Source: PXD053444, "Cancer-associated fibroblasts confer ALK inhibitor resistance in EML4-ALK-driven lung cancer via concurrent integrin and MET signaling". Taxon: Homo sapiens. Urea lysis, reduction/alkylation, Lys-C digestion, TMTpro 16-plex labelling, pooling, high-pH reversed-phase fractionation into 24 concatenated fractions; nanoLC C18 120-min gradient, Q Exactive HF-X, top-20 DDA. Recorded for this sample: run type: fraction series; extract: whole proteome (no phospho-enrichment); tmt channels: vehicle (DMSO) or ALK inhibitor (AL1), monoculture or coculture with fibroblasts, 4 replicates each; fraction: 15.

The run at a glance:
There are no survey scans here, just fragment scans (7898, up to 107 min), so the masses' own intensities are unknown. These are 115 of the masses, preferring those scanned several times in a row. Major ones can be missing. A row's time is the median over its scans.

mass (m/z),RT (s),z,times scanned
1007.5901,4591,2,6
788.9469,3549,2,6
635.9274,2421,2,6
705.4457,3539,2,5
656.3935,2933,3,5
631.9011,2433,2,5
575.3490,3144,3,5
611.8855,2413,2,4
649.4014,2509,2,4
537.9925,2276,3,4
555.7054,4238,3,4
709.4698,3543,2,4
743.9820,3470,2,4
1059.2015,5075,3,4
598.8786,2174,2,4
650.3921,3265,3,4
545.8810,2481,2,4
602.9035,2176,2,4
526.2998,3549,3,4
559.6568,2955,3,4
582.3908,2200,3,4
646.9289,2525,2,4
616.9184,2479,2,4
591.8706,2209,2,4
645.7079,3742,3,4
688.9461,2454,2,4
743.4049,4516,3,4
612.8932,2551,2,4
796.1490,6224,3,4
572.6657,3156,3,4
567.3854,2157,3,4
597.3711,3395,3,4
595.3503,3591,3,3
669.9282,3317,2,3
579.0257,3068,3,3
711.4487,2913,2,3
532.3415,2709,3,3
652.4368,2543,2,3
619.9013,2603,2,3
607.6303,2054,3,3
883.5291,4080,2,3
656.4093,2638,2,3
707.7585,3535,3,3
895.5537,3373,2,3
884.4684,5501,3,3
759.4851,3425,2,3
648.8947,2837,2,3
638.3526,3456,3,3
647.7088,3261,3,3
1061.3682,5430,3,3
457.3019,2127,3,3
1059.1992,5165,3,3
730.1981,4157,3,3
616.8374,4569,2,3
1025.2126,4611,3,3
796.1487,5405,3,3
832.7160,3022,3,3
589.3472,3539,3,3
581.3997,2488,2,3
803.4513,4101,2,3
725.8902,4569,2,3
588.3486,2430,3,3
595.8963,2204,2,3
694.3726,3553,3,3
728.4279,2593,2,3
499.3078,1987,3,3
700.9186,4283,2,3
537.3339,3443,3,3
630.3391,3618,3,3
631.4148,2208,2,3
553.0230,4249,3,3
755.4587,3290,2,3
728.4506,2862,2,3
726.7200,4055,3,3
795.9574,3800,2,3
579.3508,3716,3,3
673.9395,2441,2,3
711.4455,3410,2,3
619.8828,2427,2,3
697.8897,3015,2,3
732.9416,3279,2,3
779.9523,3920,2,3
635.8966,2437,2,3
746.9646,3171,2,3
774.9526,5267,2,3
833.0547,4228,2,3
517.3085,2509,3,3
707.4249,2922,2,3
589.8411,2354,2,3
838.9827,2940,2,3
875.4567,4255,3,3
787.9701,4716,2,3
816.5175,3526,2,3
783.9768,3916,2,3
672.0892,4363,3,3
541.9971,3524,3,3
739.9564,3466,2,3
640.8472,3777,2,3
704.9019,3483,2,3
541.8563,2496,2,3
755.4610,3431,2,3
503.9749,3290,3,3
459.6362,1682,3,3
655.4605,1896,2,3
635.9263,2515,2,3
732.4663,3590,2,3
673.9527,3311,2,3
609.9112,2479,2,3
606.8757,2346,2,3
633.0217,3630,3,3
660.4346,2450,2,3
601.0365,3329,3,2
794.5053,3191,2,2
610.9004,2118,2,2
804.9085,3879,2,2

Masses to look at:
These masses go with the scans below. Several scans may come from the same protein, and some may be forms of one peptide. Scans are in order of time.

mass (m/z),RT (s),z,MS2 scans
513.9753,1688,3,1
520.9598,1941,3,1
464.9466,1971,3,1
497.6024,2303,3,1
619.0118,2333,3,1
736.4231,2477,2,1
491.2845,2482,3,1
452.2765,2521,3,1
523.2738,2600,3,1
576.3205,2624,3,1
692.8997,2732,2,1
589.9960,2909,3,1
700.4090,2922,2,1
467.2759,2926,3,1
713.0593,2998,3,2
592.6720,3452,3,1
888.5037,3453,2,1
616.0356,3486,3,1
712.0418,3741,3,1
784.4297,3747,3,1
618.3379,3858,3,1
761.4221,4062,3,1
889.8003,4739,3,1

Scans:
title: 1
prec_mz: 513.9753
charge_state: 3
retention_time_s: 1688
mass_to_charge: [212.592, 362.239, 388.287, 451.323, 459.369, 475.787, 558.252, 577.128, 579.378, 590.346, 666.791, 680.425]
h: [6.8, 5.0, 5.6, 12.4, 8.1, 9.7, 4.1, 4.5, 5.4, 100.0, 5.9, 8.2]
Likeliest peptide: (tmtpro)-GIDNRTQK(tmtpro) (0.99)
Assignments: 362.239 b(1)+, 451.323 y(1)+, 475.787 y(5)++, 579.378 y(2)+, 590.346 b(3)+, 680.425 y(3)+

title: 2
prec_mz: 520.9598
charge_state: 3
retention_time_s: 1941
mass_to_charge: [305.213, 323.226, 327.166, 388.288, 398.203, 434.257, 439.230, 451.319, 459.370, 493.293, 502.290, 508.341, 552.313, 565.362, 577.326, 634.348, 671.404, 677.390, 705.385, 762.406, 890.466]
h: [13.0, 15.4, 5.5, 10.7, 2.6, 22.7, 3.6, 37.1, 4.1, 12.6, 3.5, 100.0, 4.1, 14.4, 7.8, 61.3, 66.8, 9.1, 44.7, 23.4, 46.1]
Likeliest peptide: (tmtpro)-QSGGAGQYGK(tmtpro) (0.99)
Assignments: 305.213 tag ion, 451.319 y(1)+, 502.290 b(2)-H2O+, 508.341 y(2)+, 577.326 b(3)+, 634.348 b(4)+, 671.404 y(3)+, 677.390 a(5)+, 705.385 b(5)+, 762.406 b(6)+, 890.466 b(7)+

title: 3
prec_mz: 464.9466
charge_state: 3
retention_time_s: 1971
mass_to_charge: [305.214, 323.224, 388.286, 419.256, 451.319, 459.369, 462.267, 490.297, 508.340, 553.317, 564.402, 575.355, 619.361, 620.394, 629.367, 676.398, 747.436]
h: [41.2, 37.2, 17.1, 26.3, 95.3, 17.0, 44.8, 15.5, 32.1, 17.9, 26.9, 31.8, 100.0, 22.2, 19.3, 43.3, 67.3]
Likeliest peptide: (tmtpro)-NARATLSSIR (0.99)
Assignments: 305.214 tag ion, 419.256 b(1)+, 462.267 y(4)+, 490.297 b(2)+, 553.317 b(8)++, 575.355 y(5)+, 629.367 b(3)-NH3+, 676.398 y(6)+, 747.436 y(7)+

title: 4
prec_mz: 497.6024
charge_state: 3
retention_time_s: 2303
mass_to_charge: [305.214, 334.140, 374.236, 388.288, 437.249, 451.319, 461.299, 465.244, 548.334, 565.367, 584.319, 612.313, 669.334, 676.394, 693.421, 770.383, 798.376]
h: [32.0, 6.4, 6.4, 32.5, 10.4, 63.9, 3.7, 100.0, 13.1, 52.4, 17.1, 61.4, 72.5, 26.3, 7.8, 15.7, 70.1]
Likeliest peptide: (tmtpro)-C(cam)FGEQNK(tmtpro) (0.99)
Assignments: 305.214 tag ion, 334.140 FGE internal, 437.249 a(1)+, 451.319 y(1)+, 465.244 b(1)+, 548.334 y(2)-NH3+, 565.367 y(2)+, 584.319 a(2)+, 612.313 b(2)+, 669.334 b(3)+, 676.394 y(3)-NH3+, 693.421 y(3)+, 770.383 a(4)+, 798.376 b(4)+

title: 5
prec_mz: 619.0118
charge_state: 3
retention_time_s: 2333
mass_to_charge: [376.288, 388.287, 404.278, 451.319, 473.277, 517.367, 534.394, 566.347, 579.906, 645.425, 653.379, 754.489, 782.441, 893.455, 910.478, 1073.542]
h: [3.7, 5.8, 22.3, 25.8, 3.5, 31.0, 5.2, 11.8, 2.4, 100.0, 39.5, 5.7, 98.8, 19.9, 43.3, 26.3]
Likeliest peptide: (tmtpro)-VLQHYQESDK(tmtpro) (0.99)
Assignments: 376.288 a(1)+, 404.278 b(1)+, 451.319 y(1)+, 473.277 b(5)++, 517.367 b(2)+, 566.347 y(2)+, 645.425 b(3)+, 653.379 y(3)+, 893.455 y(5)-NH3+, 910.478 y(5)+, 1073.542 y(6)+

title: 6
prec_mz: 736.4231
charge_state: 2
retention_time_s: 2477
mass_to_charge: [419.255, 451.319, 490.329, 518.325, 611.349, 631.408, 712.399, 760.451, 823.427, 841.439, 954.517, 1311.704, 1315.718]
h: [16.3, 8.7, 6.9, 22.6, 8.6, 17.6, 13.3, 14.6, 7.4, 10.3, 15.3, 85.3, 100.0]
Likeliest peptide: (tmtpro)-NVIETC(cam)K(tmtpro) (0.99)
Assignments: 419.255 b(1)+, 451.319 y(1)+, 490.329 a(2)+, 518.325 b(2)+, 611.349 y(2)+, 631.408 b(3)+, 712.399 y(3)+, 760.451 b(4)+, 823.427 y(4)-H2O+, 841.439 y(4)+, 954.517 y(5)+

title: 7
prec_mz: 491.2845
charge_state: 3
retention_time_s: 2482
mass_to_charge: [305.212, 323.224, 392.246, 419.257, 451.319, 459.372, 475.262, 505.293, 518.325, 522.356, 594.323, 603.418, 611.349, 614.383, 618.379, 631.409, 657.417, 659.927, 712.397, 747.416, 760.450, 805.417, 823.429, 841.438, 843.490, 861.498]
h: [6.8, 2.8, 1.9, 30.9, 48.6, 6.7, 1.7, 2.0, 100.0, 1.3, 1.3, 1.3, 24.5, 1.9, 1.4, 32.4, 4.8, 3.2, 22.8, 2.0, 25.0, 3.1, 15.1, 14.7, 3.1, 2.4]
Same neutral mass as scan 6, at another charge and at about the same time. Shared peaks include that scan's b(1)+, b(2)+, b(3)+, b(4)+, y(1)+, y(2)+, y(3)+ and y(4)+.
Likeliest peptide: (tmtpro)-NVIETC(cam)K(tmtpro) (0.99)
Assignments: 305.212 tag ion, 419.257 b(1)+, 451.319 y(1)+, 518.325 b(2)+, 594.323 y(2)-NH3+, 603.418 a(3)+, 611.349 y(2)+, 614.383 b(3)-NH3+, 631.409 b(3)+, 712.397 y(3)+, 760.450 b(4)+, 823.429 y(4)-H2O+, 841.438 y(4)+, 843.490 b(5)-H2O+, 861.498 b(5)+

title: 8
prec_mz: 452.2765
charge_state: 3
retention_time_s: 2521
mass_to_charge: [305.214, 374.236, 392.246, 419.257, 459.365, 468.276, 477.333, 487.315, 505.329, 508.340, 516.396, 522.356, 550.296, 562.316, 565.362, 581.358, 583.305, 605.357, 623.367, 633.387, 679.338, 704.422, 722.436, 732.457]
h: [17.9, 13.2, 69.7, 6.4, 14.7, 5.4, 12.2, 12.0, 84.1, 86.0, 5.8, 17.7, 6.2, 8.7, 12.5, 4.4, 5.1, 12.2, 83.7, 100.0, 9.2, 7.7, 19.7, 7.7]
Likeliest peptide: (tmtpro)-SIQVDGK(tmtpro) (0.99)
Assignments: 305.214 tag ion, 392.246 b(1)+, 477.333 a(2)+, 487.315 b(2)-H2O+, 505.329 b(2)+, 508.340 y(2)+, 605.357 y(3)-H2O+, 623.367 y(3)+, 633.387 b(3)+, 704.422 y(4)-H2O+, 722.436 y(4)+, 732.457 b(4)+

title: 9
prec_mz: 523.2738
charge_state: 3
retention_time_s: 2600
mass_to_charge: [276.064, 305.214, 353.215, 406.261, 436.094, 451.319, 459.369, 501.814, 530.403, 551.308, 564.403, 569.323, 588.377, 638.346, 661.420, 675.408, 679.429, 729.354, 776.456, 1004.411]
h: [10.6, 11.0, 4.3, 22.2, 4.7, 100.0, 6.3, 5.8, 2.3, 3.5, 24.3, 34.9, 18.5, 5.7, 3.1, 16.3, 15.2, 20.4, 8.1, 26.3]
Likeliest peptide: (tmtpro)-TYC(cam)C(cam)DLK(tmtpro) (0.99)
Assignments: 276.064 C(cam)D internal, 305.214 tag ion, 406.261 b(1)+, 436.094 C(cam)C(cam)D internal, 451.319 y(1)+, 551.308 b(2)-H2O+, 564.403 y(2)+, 569.323 b(2)+, 661.420 y(3)-H2O+, 679.429 y(3)+, 729.354 b(3)+, 1004.411 b(5)+

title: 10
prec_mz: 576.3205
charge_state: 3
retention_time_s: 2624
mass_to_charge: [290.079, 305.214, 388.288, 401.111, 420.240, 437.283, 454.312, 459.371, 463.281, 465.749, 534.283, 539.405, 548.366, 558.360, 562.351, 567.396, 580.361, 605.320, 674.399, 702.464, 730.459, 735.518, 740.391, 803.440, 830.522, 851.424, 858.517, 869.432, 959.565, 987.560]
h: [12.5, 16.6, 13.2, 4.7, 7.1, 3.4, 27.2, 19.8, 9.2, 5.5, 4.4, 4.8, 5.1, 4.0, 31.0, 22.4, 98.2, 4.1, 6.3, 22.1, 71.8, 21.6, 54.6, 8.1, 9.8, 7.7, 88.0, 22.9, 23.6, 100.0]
Likeliest peptide: ALLRLYQEC(cam)EK(tmtpro) (0.99)
Assignments: 290.079 EC(cam) internal, 305.214 tag ion, 437.283 b(4)-NH3+, 454.312 b(4)+, 539.405 a(5)+, 562.351 y(2)-H2O+, 567.396 b(5)+, 580.361 y(2)+, 702.464 a(6)+, 730.459 b(6)+, 740.391 y(3)+, 830.522 a(7)+, 851.424 y(4)-H2O+, 858.517 b(7)+, 869.432 y(4)+, 959.565 a(8)+, 987.560 b(8)+

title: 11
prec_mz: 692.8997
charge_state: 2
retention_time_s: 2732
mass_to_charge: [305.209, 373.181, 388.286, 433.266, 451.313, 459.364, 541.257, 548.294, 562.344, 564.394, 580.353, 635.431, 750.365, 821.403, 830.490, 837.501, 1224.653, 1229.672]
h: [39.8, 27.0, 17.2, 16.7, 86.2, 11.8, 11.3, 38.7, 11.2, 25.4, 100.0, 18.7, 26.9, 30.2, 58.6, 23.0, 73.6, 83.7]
Likeliest peptide: (tmtpro)-QDSDALK(tmtpro) (0.99)
Assignments: 305.209 tag ion, 433.266 b(1)+, 451.313 y(1)+, 548.294 b(2)+, 564.394 y(2)+, 635.431 y(3)+, 837.501 y(5)+

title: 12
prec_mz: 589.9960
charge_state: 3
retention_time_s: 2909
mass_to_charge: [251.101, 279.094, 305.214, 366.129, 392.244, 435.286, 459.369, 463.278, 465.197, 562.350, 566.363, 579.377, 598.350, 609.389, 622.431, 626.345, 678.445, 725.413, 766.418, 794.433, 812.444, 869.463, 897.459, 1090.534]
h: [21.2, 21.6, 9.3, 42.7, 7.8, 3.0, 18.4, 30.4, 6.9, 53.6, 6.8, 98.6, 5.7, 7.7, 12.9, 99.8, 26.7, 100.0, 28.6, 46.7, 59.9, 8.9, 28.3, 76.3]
Likeliest peptide: (tmtpro)-SAYVSYDVQK(tmtpro) (0.99)
Assignments: 251.101 SY internal, 279.094 YD internal, 305.214 tag ion, 366.129 SYD internal, 392.244 b(1)+, 435.286 a(2)+, 463.278 b(2)+, 465.197 VSYD internal, 562.350 y(2)-NH3+, 579.377 y(2)+, 598.350 a(3)+, 626.345 b(3)+, 678.445 y(3)+, 725.413 b(4)+, 794.433 b(5)-H2O+, 812.444 b(5)+, 1090.534 b(7)+

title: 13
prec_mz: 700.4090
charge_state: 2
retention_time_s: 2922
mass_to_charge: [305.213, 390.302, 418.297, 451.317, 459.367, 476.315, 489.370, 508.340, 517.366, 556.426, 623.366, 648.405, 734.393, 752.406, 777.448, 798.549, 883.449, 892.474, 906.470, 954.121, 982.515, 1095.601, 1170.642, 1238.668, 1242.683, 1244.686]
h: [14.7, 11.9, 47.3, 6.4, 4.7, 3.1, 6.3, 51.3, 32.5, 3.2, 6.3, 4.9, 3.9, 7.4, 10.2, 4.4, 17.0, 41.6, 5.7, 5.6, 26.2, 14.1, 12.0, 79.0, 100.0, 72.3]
Likeliest peptide: (tmtpro)-LVMEDGK(tmtpro) (0.99)
Assignments: 305.213 tag ion, 390.302 a(1)+, 418.297 b(1)+, 451.317 y(1)+, 489.370 a(2)+, 508.340 y(2)+, 517.366 b(2)+, 623.366 y(3)+, 648.405 b(3)+, 734.393 y(4)-H2O+, 752.406 y(4)+, 777.448 b(4)+, 883.449 y(5)+, 892.474 b(5)+, 982.515 y(6)+

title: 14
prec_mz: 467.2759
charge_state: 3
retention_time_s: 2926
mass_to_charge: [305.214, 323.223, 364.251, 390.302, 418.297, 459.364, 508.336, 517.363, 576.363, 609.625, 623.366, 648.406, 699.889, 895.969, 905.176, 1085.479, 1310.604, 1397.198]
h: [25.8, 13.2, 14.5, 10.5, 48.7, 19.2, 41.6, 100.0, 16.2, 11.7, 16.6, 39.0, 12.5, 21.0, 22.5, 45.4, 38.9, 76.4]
The same neutral mass as scan 13, in a different charge state and at about the same time. The peaks in common include that scan's b(1)+, b(2)+, b(3)+, y(2)+ and y(3)+.
Likeliest peptide: (tmtpro)-LVMEDGK(tmtpro) (0.98)
Assignments: 305.214 tag ion, 390.302 a(1)+, 418.297 b(1)+, 508.336 y(2)+, 517.363 b(2)+, 623.366 y(3)+, 648.406 b(3)+

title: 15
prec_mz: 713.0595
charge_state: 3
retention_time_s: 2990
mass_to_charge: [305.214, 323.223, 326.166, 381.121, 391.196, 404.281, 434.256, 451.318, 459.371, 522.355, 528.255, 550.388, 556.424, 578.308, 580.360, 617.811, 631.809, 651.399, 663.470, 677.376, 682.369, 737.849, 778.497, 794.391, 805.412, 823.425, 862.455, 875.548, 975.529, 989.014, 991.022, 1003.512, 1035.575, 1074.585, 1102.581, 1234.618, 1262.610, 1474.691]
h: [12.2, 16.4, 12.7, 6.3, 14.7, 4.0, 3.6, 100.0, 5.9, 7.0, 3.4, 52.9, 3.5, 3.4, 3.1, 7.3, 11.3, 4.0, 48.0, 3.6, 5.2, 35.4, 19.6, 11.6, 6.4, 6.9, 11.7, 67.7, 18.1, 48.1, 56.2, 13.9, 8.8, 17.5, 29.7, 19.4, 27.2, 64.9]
Likeliest peptide: (tmtpro)-ERYSYVC(cam)PDLVK(tmtpro) (0.99)
Assignments: 305.214 tag ion, 434.256 b(1)+, 451.318 y(1)+, 550.388 y(2)+, 631.809 b(7)++, 663.470 y(3)+, 737.849 b(9)++, 778.497 y(4)+, 794.391 b(10)++, 823.425 b(4)-NH3+, 875.548 y(5)+, 1003.512 b(5)+, 1035.575 y(6)+, 1074.585 a(6)+, 1102.581 b(6)+, 1234.618 a(7)+, 1262.610 b(7)+, 1474.691 b(9)+

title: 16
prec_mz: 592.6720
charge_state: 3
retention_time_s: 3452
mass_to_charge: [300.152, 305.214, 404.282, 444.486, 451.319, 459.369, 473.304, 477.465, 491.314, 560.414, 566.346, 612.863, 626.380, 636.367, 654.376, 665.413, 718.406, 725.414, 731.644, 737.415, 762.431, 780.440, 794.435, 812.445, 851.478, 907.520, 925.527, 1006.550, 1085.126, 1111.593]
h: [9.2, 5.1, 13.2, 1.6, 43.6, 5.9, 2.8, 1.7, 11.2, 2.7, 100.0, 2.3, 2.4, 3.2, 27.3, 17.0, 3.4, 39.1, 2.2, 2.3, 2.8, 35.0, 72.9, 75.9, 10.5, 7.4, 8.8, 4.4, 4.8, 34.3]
Likeliest peptide: (tmtpro)-VSYASLADVDK(tmtpro) (0.99)
Assignments: 305.214 tag ion, 404.282 b(1)+, 451.319 y(1)+, 473.304 b(2)-H2O+, 491.314 b(2)+, 566.346 y(2)+, 626.380 a(3)+, 636.367 b(3)-H2O+, 654.376 b(3)+, 665.413 y(3)+, 725.414 b(4)+, 762.431 y(4)-H2O+, 780.440 y(4)+, 794.435 b(5)-H2O+, 812.445 b(5)+, 851.478 y(5)+, 907.520 b(6)-H2O+, 925.527 b(6)+, 1111.593 b(8)+

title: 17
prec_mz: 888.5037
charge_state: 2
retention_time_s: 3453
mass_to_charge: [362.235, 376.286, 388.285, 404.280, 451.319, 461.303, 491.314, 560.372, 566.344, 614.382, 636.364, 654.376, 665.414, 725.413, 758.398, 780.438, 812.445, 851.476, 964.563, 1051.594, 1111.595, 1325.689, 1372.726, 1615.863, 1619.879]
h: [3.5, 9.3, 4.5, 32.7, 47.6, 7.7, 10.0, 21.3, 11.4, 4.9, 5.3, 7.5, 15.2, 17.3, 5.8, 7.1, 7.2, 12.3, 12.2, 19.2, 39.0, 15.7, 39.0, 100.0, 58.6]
The same neutral mass as scan 16, in a different charge state and at about the same time. Shared peaks include scan 16's b(4)+, b(5)+, b(8)+, y(1)+, y(2)+, y(3)+, y(4)+ and y(5)+.
Likeliest peptide: (tmtpro)-VSYASLADVDK(tmtpro) (0.99)
Assignments: 376.286 a(1)+, 404.280 b(1)+, 451.319 y(1)+, 491.314 b(2)+, 566.344 y(2)+, 636.364 b(3)-H2O+, 654.376 b(3)+, 665.414 y(3)+, 725.413 b(4)+, 780.438 y(4)+, 812.445 b(5)+, 851.476 y(5)+, 964.563 y(6)+, 1051.594 y(7)+, 1111.595 b(8)+, 1325.689 b(10)+, 1372.726 y(10)+

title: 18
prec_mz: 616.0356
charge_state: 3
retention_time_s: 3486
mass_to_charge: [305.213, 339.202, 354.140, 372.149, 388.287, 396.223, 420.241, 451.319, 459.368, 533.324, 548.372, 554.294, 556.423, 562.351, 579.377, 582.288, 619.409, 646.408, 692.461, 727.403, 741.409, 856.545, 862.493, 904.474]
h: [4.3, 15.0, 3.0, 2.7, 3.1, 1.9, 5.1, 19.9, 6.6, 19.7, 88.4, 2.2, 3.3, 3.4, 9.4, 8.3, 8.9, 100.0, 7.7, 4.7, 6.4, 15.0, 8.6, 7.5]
Likeliest peptide: (tmtpro)-DLIPLQGGEAPK(tmtpro) (0.99)
Assignments: 305.213 tag ion, 339.202 PLQ internal, 372.149 QGGE internal, 396.223 PLQG internal, 420.241 b(1)+, 451.319 y(1)+, 533.324 b(2)+, 548.372 y(2)+, 582.288 PLQGGE internal, 619.409 y(3)+, 646.408 b(3)+, 856.545 b(5)+, 862.493 y(6)+

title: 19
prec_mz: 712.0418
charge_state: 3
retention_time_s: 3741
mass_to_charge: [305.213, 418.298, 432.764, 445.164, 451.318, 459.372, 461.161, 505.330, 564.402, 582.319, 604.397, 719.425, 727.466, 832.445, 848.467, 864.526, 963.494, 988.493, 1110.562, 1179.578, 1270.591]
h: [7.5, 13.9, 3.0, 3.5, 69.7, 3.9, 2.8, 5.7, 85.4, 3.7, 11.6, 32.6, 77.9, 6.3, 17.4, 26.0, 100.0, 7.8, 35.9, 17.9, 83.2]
Likeliest peptide: (tmtpro)-LSVDEDFC(cam)HYLK(tmtpro) (0.99)
Assignments: 305.213 tag ion, 418.298 b(1)+, 432.764 y(4)++, 445.164 FC(cam)H internal, 451.318 y(1)+, 461.161 C(cam)HY internal, 505.330 b(2)+, 564.402 y(2)+, 604.397 b(3)+, 719.425 b(4)+, 727.466 y(3)+, 848.467 b(5)+, 864.526 y(4)+, 963.494 b(6)+, 1110.562 b(7)+, 1270.591 b(8)+

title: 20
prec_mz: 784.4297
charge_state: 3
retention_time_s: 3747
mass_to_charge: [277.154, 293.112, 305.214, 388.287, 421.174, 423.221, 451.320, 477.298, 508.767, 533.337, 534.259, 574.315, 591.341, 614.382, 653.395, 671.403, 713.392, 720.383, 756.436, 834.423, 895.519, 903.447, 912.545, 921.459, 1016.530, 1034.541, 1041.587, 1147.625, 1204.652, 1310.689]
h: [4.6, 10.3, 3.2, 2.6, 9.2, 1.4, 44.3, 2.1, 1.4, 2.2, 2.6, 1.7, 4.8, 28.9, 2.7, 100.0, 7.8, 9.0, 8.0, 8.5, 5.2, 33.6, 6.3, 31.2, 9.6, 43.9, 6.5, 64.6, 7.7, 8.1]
Likeliest peptide: (tmtpro)-TANEGGSLLYEQLGYK(tmtpro) (0.99)
Assignments: 277.154 LY internal, 293.112 YE internal, 305.214 tag ion, 451.320 y(1)+, 477.298 b(2)+, 534.259 LYEQ internal, 574.315 b(3)-NH3+, 591.341 b(3)+, 614.382 y(2)+, 653.395 y(3)-H2O+, 671.403 y(3)+, 720.383 b(4)+, 834.423 b(6)+, 895.519 y(5)-NH3+, 903.447 b(7)-H2O+, 912.545 y(5)+, 921.459 b(7)+, 1016.530 b(8)-H2O+, 1034.541 b(8)+, 1041.587 y(6)+, 1147.625 b(9)+, 1204.652 y(7)+, 1310.689 b(10)+

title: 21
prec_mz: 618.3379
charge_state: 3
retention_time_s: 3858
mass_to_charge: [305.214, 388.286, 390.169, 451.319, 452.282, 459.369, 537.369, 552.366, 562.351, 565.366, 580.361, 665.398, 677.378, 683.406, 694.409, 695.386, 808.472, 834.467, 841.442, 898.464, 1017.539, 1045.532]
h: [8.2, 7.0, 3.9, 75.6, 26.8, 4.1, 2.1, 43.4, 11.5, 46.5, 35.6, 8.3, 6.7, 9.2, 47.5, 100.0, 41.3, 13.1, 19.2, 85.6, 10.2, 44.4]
Likeliest peptide: (tmtpro)-FIEM(ox)GFIDEK(tmtpro) (0.99)
Assignments: 305.214 tag ion, 390.169 IEM(ox) internal, 451.319 y(1)+, 452.282 b(1)+, 537.369 a(2)+, 562.351 y(2)-H2O+, 565.366 b(2)+, 580.361 y(2)+, 677.378 y(3)-H2O+, 694.409 b(3)+, 695.386 y(3)+, 808.472 y(4)+, 834.467 b(5)-CH4SO+, 841.442 b(4)+, 898.464 b(5)+, 1017.539 a(6)+, 1045.532 b(6)+

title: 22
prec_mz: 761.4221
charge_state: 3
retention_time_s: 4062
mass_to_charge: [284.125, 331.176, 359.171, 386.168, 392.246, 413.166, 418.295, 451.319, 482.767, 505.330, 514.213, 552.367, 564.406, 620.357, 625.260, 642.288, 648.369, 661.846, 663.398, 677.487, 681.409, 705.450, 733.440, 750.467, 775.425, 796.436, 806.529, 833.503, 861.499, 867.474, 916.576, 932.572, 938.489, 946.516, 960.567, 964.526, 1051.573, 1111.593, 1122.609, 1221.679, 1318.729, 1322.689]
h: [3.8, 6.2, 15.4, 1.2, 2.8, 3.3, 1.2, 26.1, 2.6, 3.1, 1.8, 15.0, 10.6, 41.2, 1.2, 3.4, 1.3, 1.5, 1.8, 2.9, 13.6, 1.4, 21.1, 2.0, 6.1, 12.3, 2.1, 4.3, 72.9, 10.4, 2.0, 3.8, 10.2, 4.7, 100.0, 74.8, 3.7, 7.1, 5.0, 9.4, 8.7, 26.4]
Likeliest peptide: (tmtpro)-SLDIQVPNFPADETK(tmtpro) (0.99)
Assignments: 284.125 PAD internal, 359.171 PNF internal, 392.246 b(1)+, 413.166 PADE internal, 451.319 y(1)+, 482.767 y(6)++, 505.330 b(2)+, 514.213 PADET internal, 552.367 y(2)+, 620.357 b(3)+, 642.288 PNFPAD internal, 661.846 y(9)++, 663.398 y(3)-H2O+, 681.409 y(3)+, 705.450 a(4)+, 733.440 b(4)+, 796.436 y(4)+, 833.503 a(5)+, 861.499 b(5)+, 867.474 y(5)+, 932.572 a(6)+, 946.516 y(6)-H2O+, 960.567 b(6)+, 964.526 y(6)+, 1111.593 y(7)+, 1318.729 b(9)+, 1322.689 y(9)+

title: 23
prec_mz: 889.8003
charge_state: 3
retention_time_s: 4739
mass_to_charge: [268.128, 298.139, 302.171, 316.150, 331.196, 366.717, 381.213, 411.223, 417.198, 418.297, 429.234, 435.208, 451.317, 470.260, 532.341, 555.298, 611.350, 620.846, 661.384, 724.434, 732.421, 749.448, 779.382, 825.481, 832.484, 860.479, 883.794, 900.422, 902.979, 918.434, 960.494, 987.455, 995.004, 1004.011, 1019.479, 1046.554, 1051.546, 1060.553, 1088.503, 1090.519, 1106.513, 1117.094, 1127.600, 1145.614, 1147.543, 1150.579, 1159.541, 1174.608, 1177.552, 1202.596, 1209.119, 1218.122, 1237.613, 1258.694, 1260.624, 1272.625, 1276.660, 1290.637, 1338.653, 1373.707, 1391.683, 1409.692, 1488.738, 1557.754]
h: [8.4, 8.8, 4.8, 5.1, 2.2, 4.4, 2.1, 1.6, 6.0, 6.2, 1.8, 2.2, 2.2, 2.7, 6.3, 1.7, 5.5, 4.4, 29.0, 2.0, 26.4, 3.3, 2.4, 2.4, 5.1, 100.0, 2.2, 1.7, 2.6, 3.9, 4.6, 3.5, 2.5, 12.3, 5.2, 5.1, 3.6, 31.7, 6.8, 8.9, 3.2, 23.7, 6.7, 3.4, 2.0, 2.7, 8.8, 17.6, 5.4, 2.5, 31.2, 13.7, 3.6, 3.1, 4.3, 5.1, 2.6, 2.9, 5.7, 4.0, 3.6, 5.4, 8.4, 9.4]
Likeliest peptide: (tmtpro)-LNEAQPSTIATSMRDSLIDSLT (0.99)
Assignments: 298.139 DSL-H2O internal, 302.171 y(3)-H2O+, 316.150 DSL internal, 417.198 y(4)-H2O+, 418.297 b(1)+, 429.234 DSLI internal, 435.208 y(4)+, 470.260 PSTIA internal, 532.341 b(2)+, 661.384 b(3)+, 732.421 b(4)+, 832.484 a(5)+, 860.479 b(5)+, 883.794 p-H2O+++, 902.979 b(14)++, 960.494 b(15)++, 995.004 b(16)-H2O++, 1004.011 b(16)++, 1051.546 b(17)-H2O++, 1060.553 b(17)++, 1117.094 b(18)++, 1127.600 b(8)-H2O+, 1145.614 b(8)+, 1150.579 y(10)+, 1174.608 b(19)++, 1209.119 b(20)-H2O++, 1218.122 b(20)++, 1237.613 y(11)+, 1258.694 b(9)+, 1338.653 y(12)+, 1391.683 y(13)-H2O+, 1409.692 y(13)+

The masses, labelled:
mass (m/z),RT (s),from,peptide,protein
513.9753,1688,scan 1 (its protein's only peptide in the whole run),(tmtpro)-GIDNRTQK(tmtpro),STK24 (rests on one peptide)
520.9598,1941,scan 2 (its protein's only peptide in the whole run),(tmtpro)-QSGGAGQYGK(tmtpro),GFM1 (rests on one peptide)
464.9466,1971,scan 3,(tmtpro)-NARATLSSIR,RPL28
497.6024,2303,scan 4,(tmtpro)-C(cam)FGEQNK(tmtpro),AIMP2
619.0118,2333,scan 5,(tmtpro)-VLQHYQESDK(tmtpro),MTCH2
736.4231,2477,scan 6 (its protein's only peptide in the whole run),(tmtpro)-NVIETC(cam)K(tmtpro),NSDHL (rests on one peptide)
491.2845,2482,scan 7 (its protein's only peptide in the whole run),(tmtpro)-NVIETC(cam)K(tmtpro),NSDHL (rests on one peptide)
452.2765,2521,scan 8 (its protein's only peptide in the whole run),(tmtpro)-SIQVDGK(tmtpro),RAB11B (or a close relative) (rests on one peptide)
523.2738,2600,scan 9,(tmtpro)-TYC(cam)C(cam)DLK(tmtpro),MTCH2
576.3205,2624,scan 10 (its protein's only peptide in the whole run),ALLRLYQEC(cam)EK(tmtpro),HSPH1 (or a close relative) (rests on one peptide)
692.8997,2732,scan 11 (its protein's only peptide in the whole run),(tmtpro)-QDSDALK(tmtpro),AKAP6 (rests on one peptide)
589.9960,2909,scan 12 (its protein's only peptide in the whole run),(tmtpro)-SAYVSYDVQK(tmtpro),TMEM106B (rests on one peptide)
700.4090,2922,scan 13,(tmtpro)-LVMEDGK(tmtpro),QARS1
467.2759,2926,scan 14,(tmtpro)-LVMEDGK(tmtpro),QARS1
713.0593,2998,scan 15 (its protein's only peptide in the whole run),(tmtpro)-ERYSYVC(cam)PDLVK(tmtpro),ACTR3 (rests on one peptide)
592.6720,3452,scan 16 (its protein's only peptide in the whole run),(tmtpro)-VSYASLADVDK(tmtpro),ALDH1L2 (rests on one peptide)
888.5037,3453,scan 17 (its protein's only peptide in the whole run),(tmtpro)-VSYASLADVDK(tmtpro),ALDH1L2 (rests on one peptide)
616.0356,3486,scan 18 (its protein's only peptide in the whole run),(tmtpro)-DLIPLQGGEAPK(tmtpro),SLC2A10 (rests on one peptide)
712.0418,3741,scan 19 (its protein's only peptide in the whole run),(tmtpro)-LSVDEDFC(cam)HYLK(tmtpro),TMEM87B (rests on one peptide)
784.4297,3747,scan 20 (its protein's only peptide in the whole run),(tmtpro)-TANEGGSLLYEQLGYK(tmtpro),SLC38A2 (rests on one peptide)
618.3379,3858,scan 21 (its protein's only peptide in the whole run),(tmtpro)-FIEM(ox)GFIDEK(tmtpro),FAP (rests on one peptide)
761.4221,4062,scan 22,(tmtpro)-SLDIQVPNFPADETK(tmtpro),QARS1
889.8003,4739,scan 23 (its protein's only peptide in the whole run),(tmtpro)-LNEAQPSTIATSMRDSLIDSLT,EIF6 (rests on one peptide)

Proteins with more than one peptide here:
- Scans 5 and 9: 2 peptides of Mitochondrial carrier homolog 2 (MTCH2, Q9Y6C9). These scans cover residues 91-100 and 294-300 of its 303 residues.
- Scans 13, 14 and 22: 2 peptides of Glutamine--tRNA ligase (QARS1, P47897). These scans cover residues 406-412 and 587-601 of its 775 residues.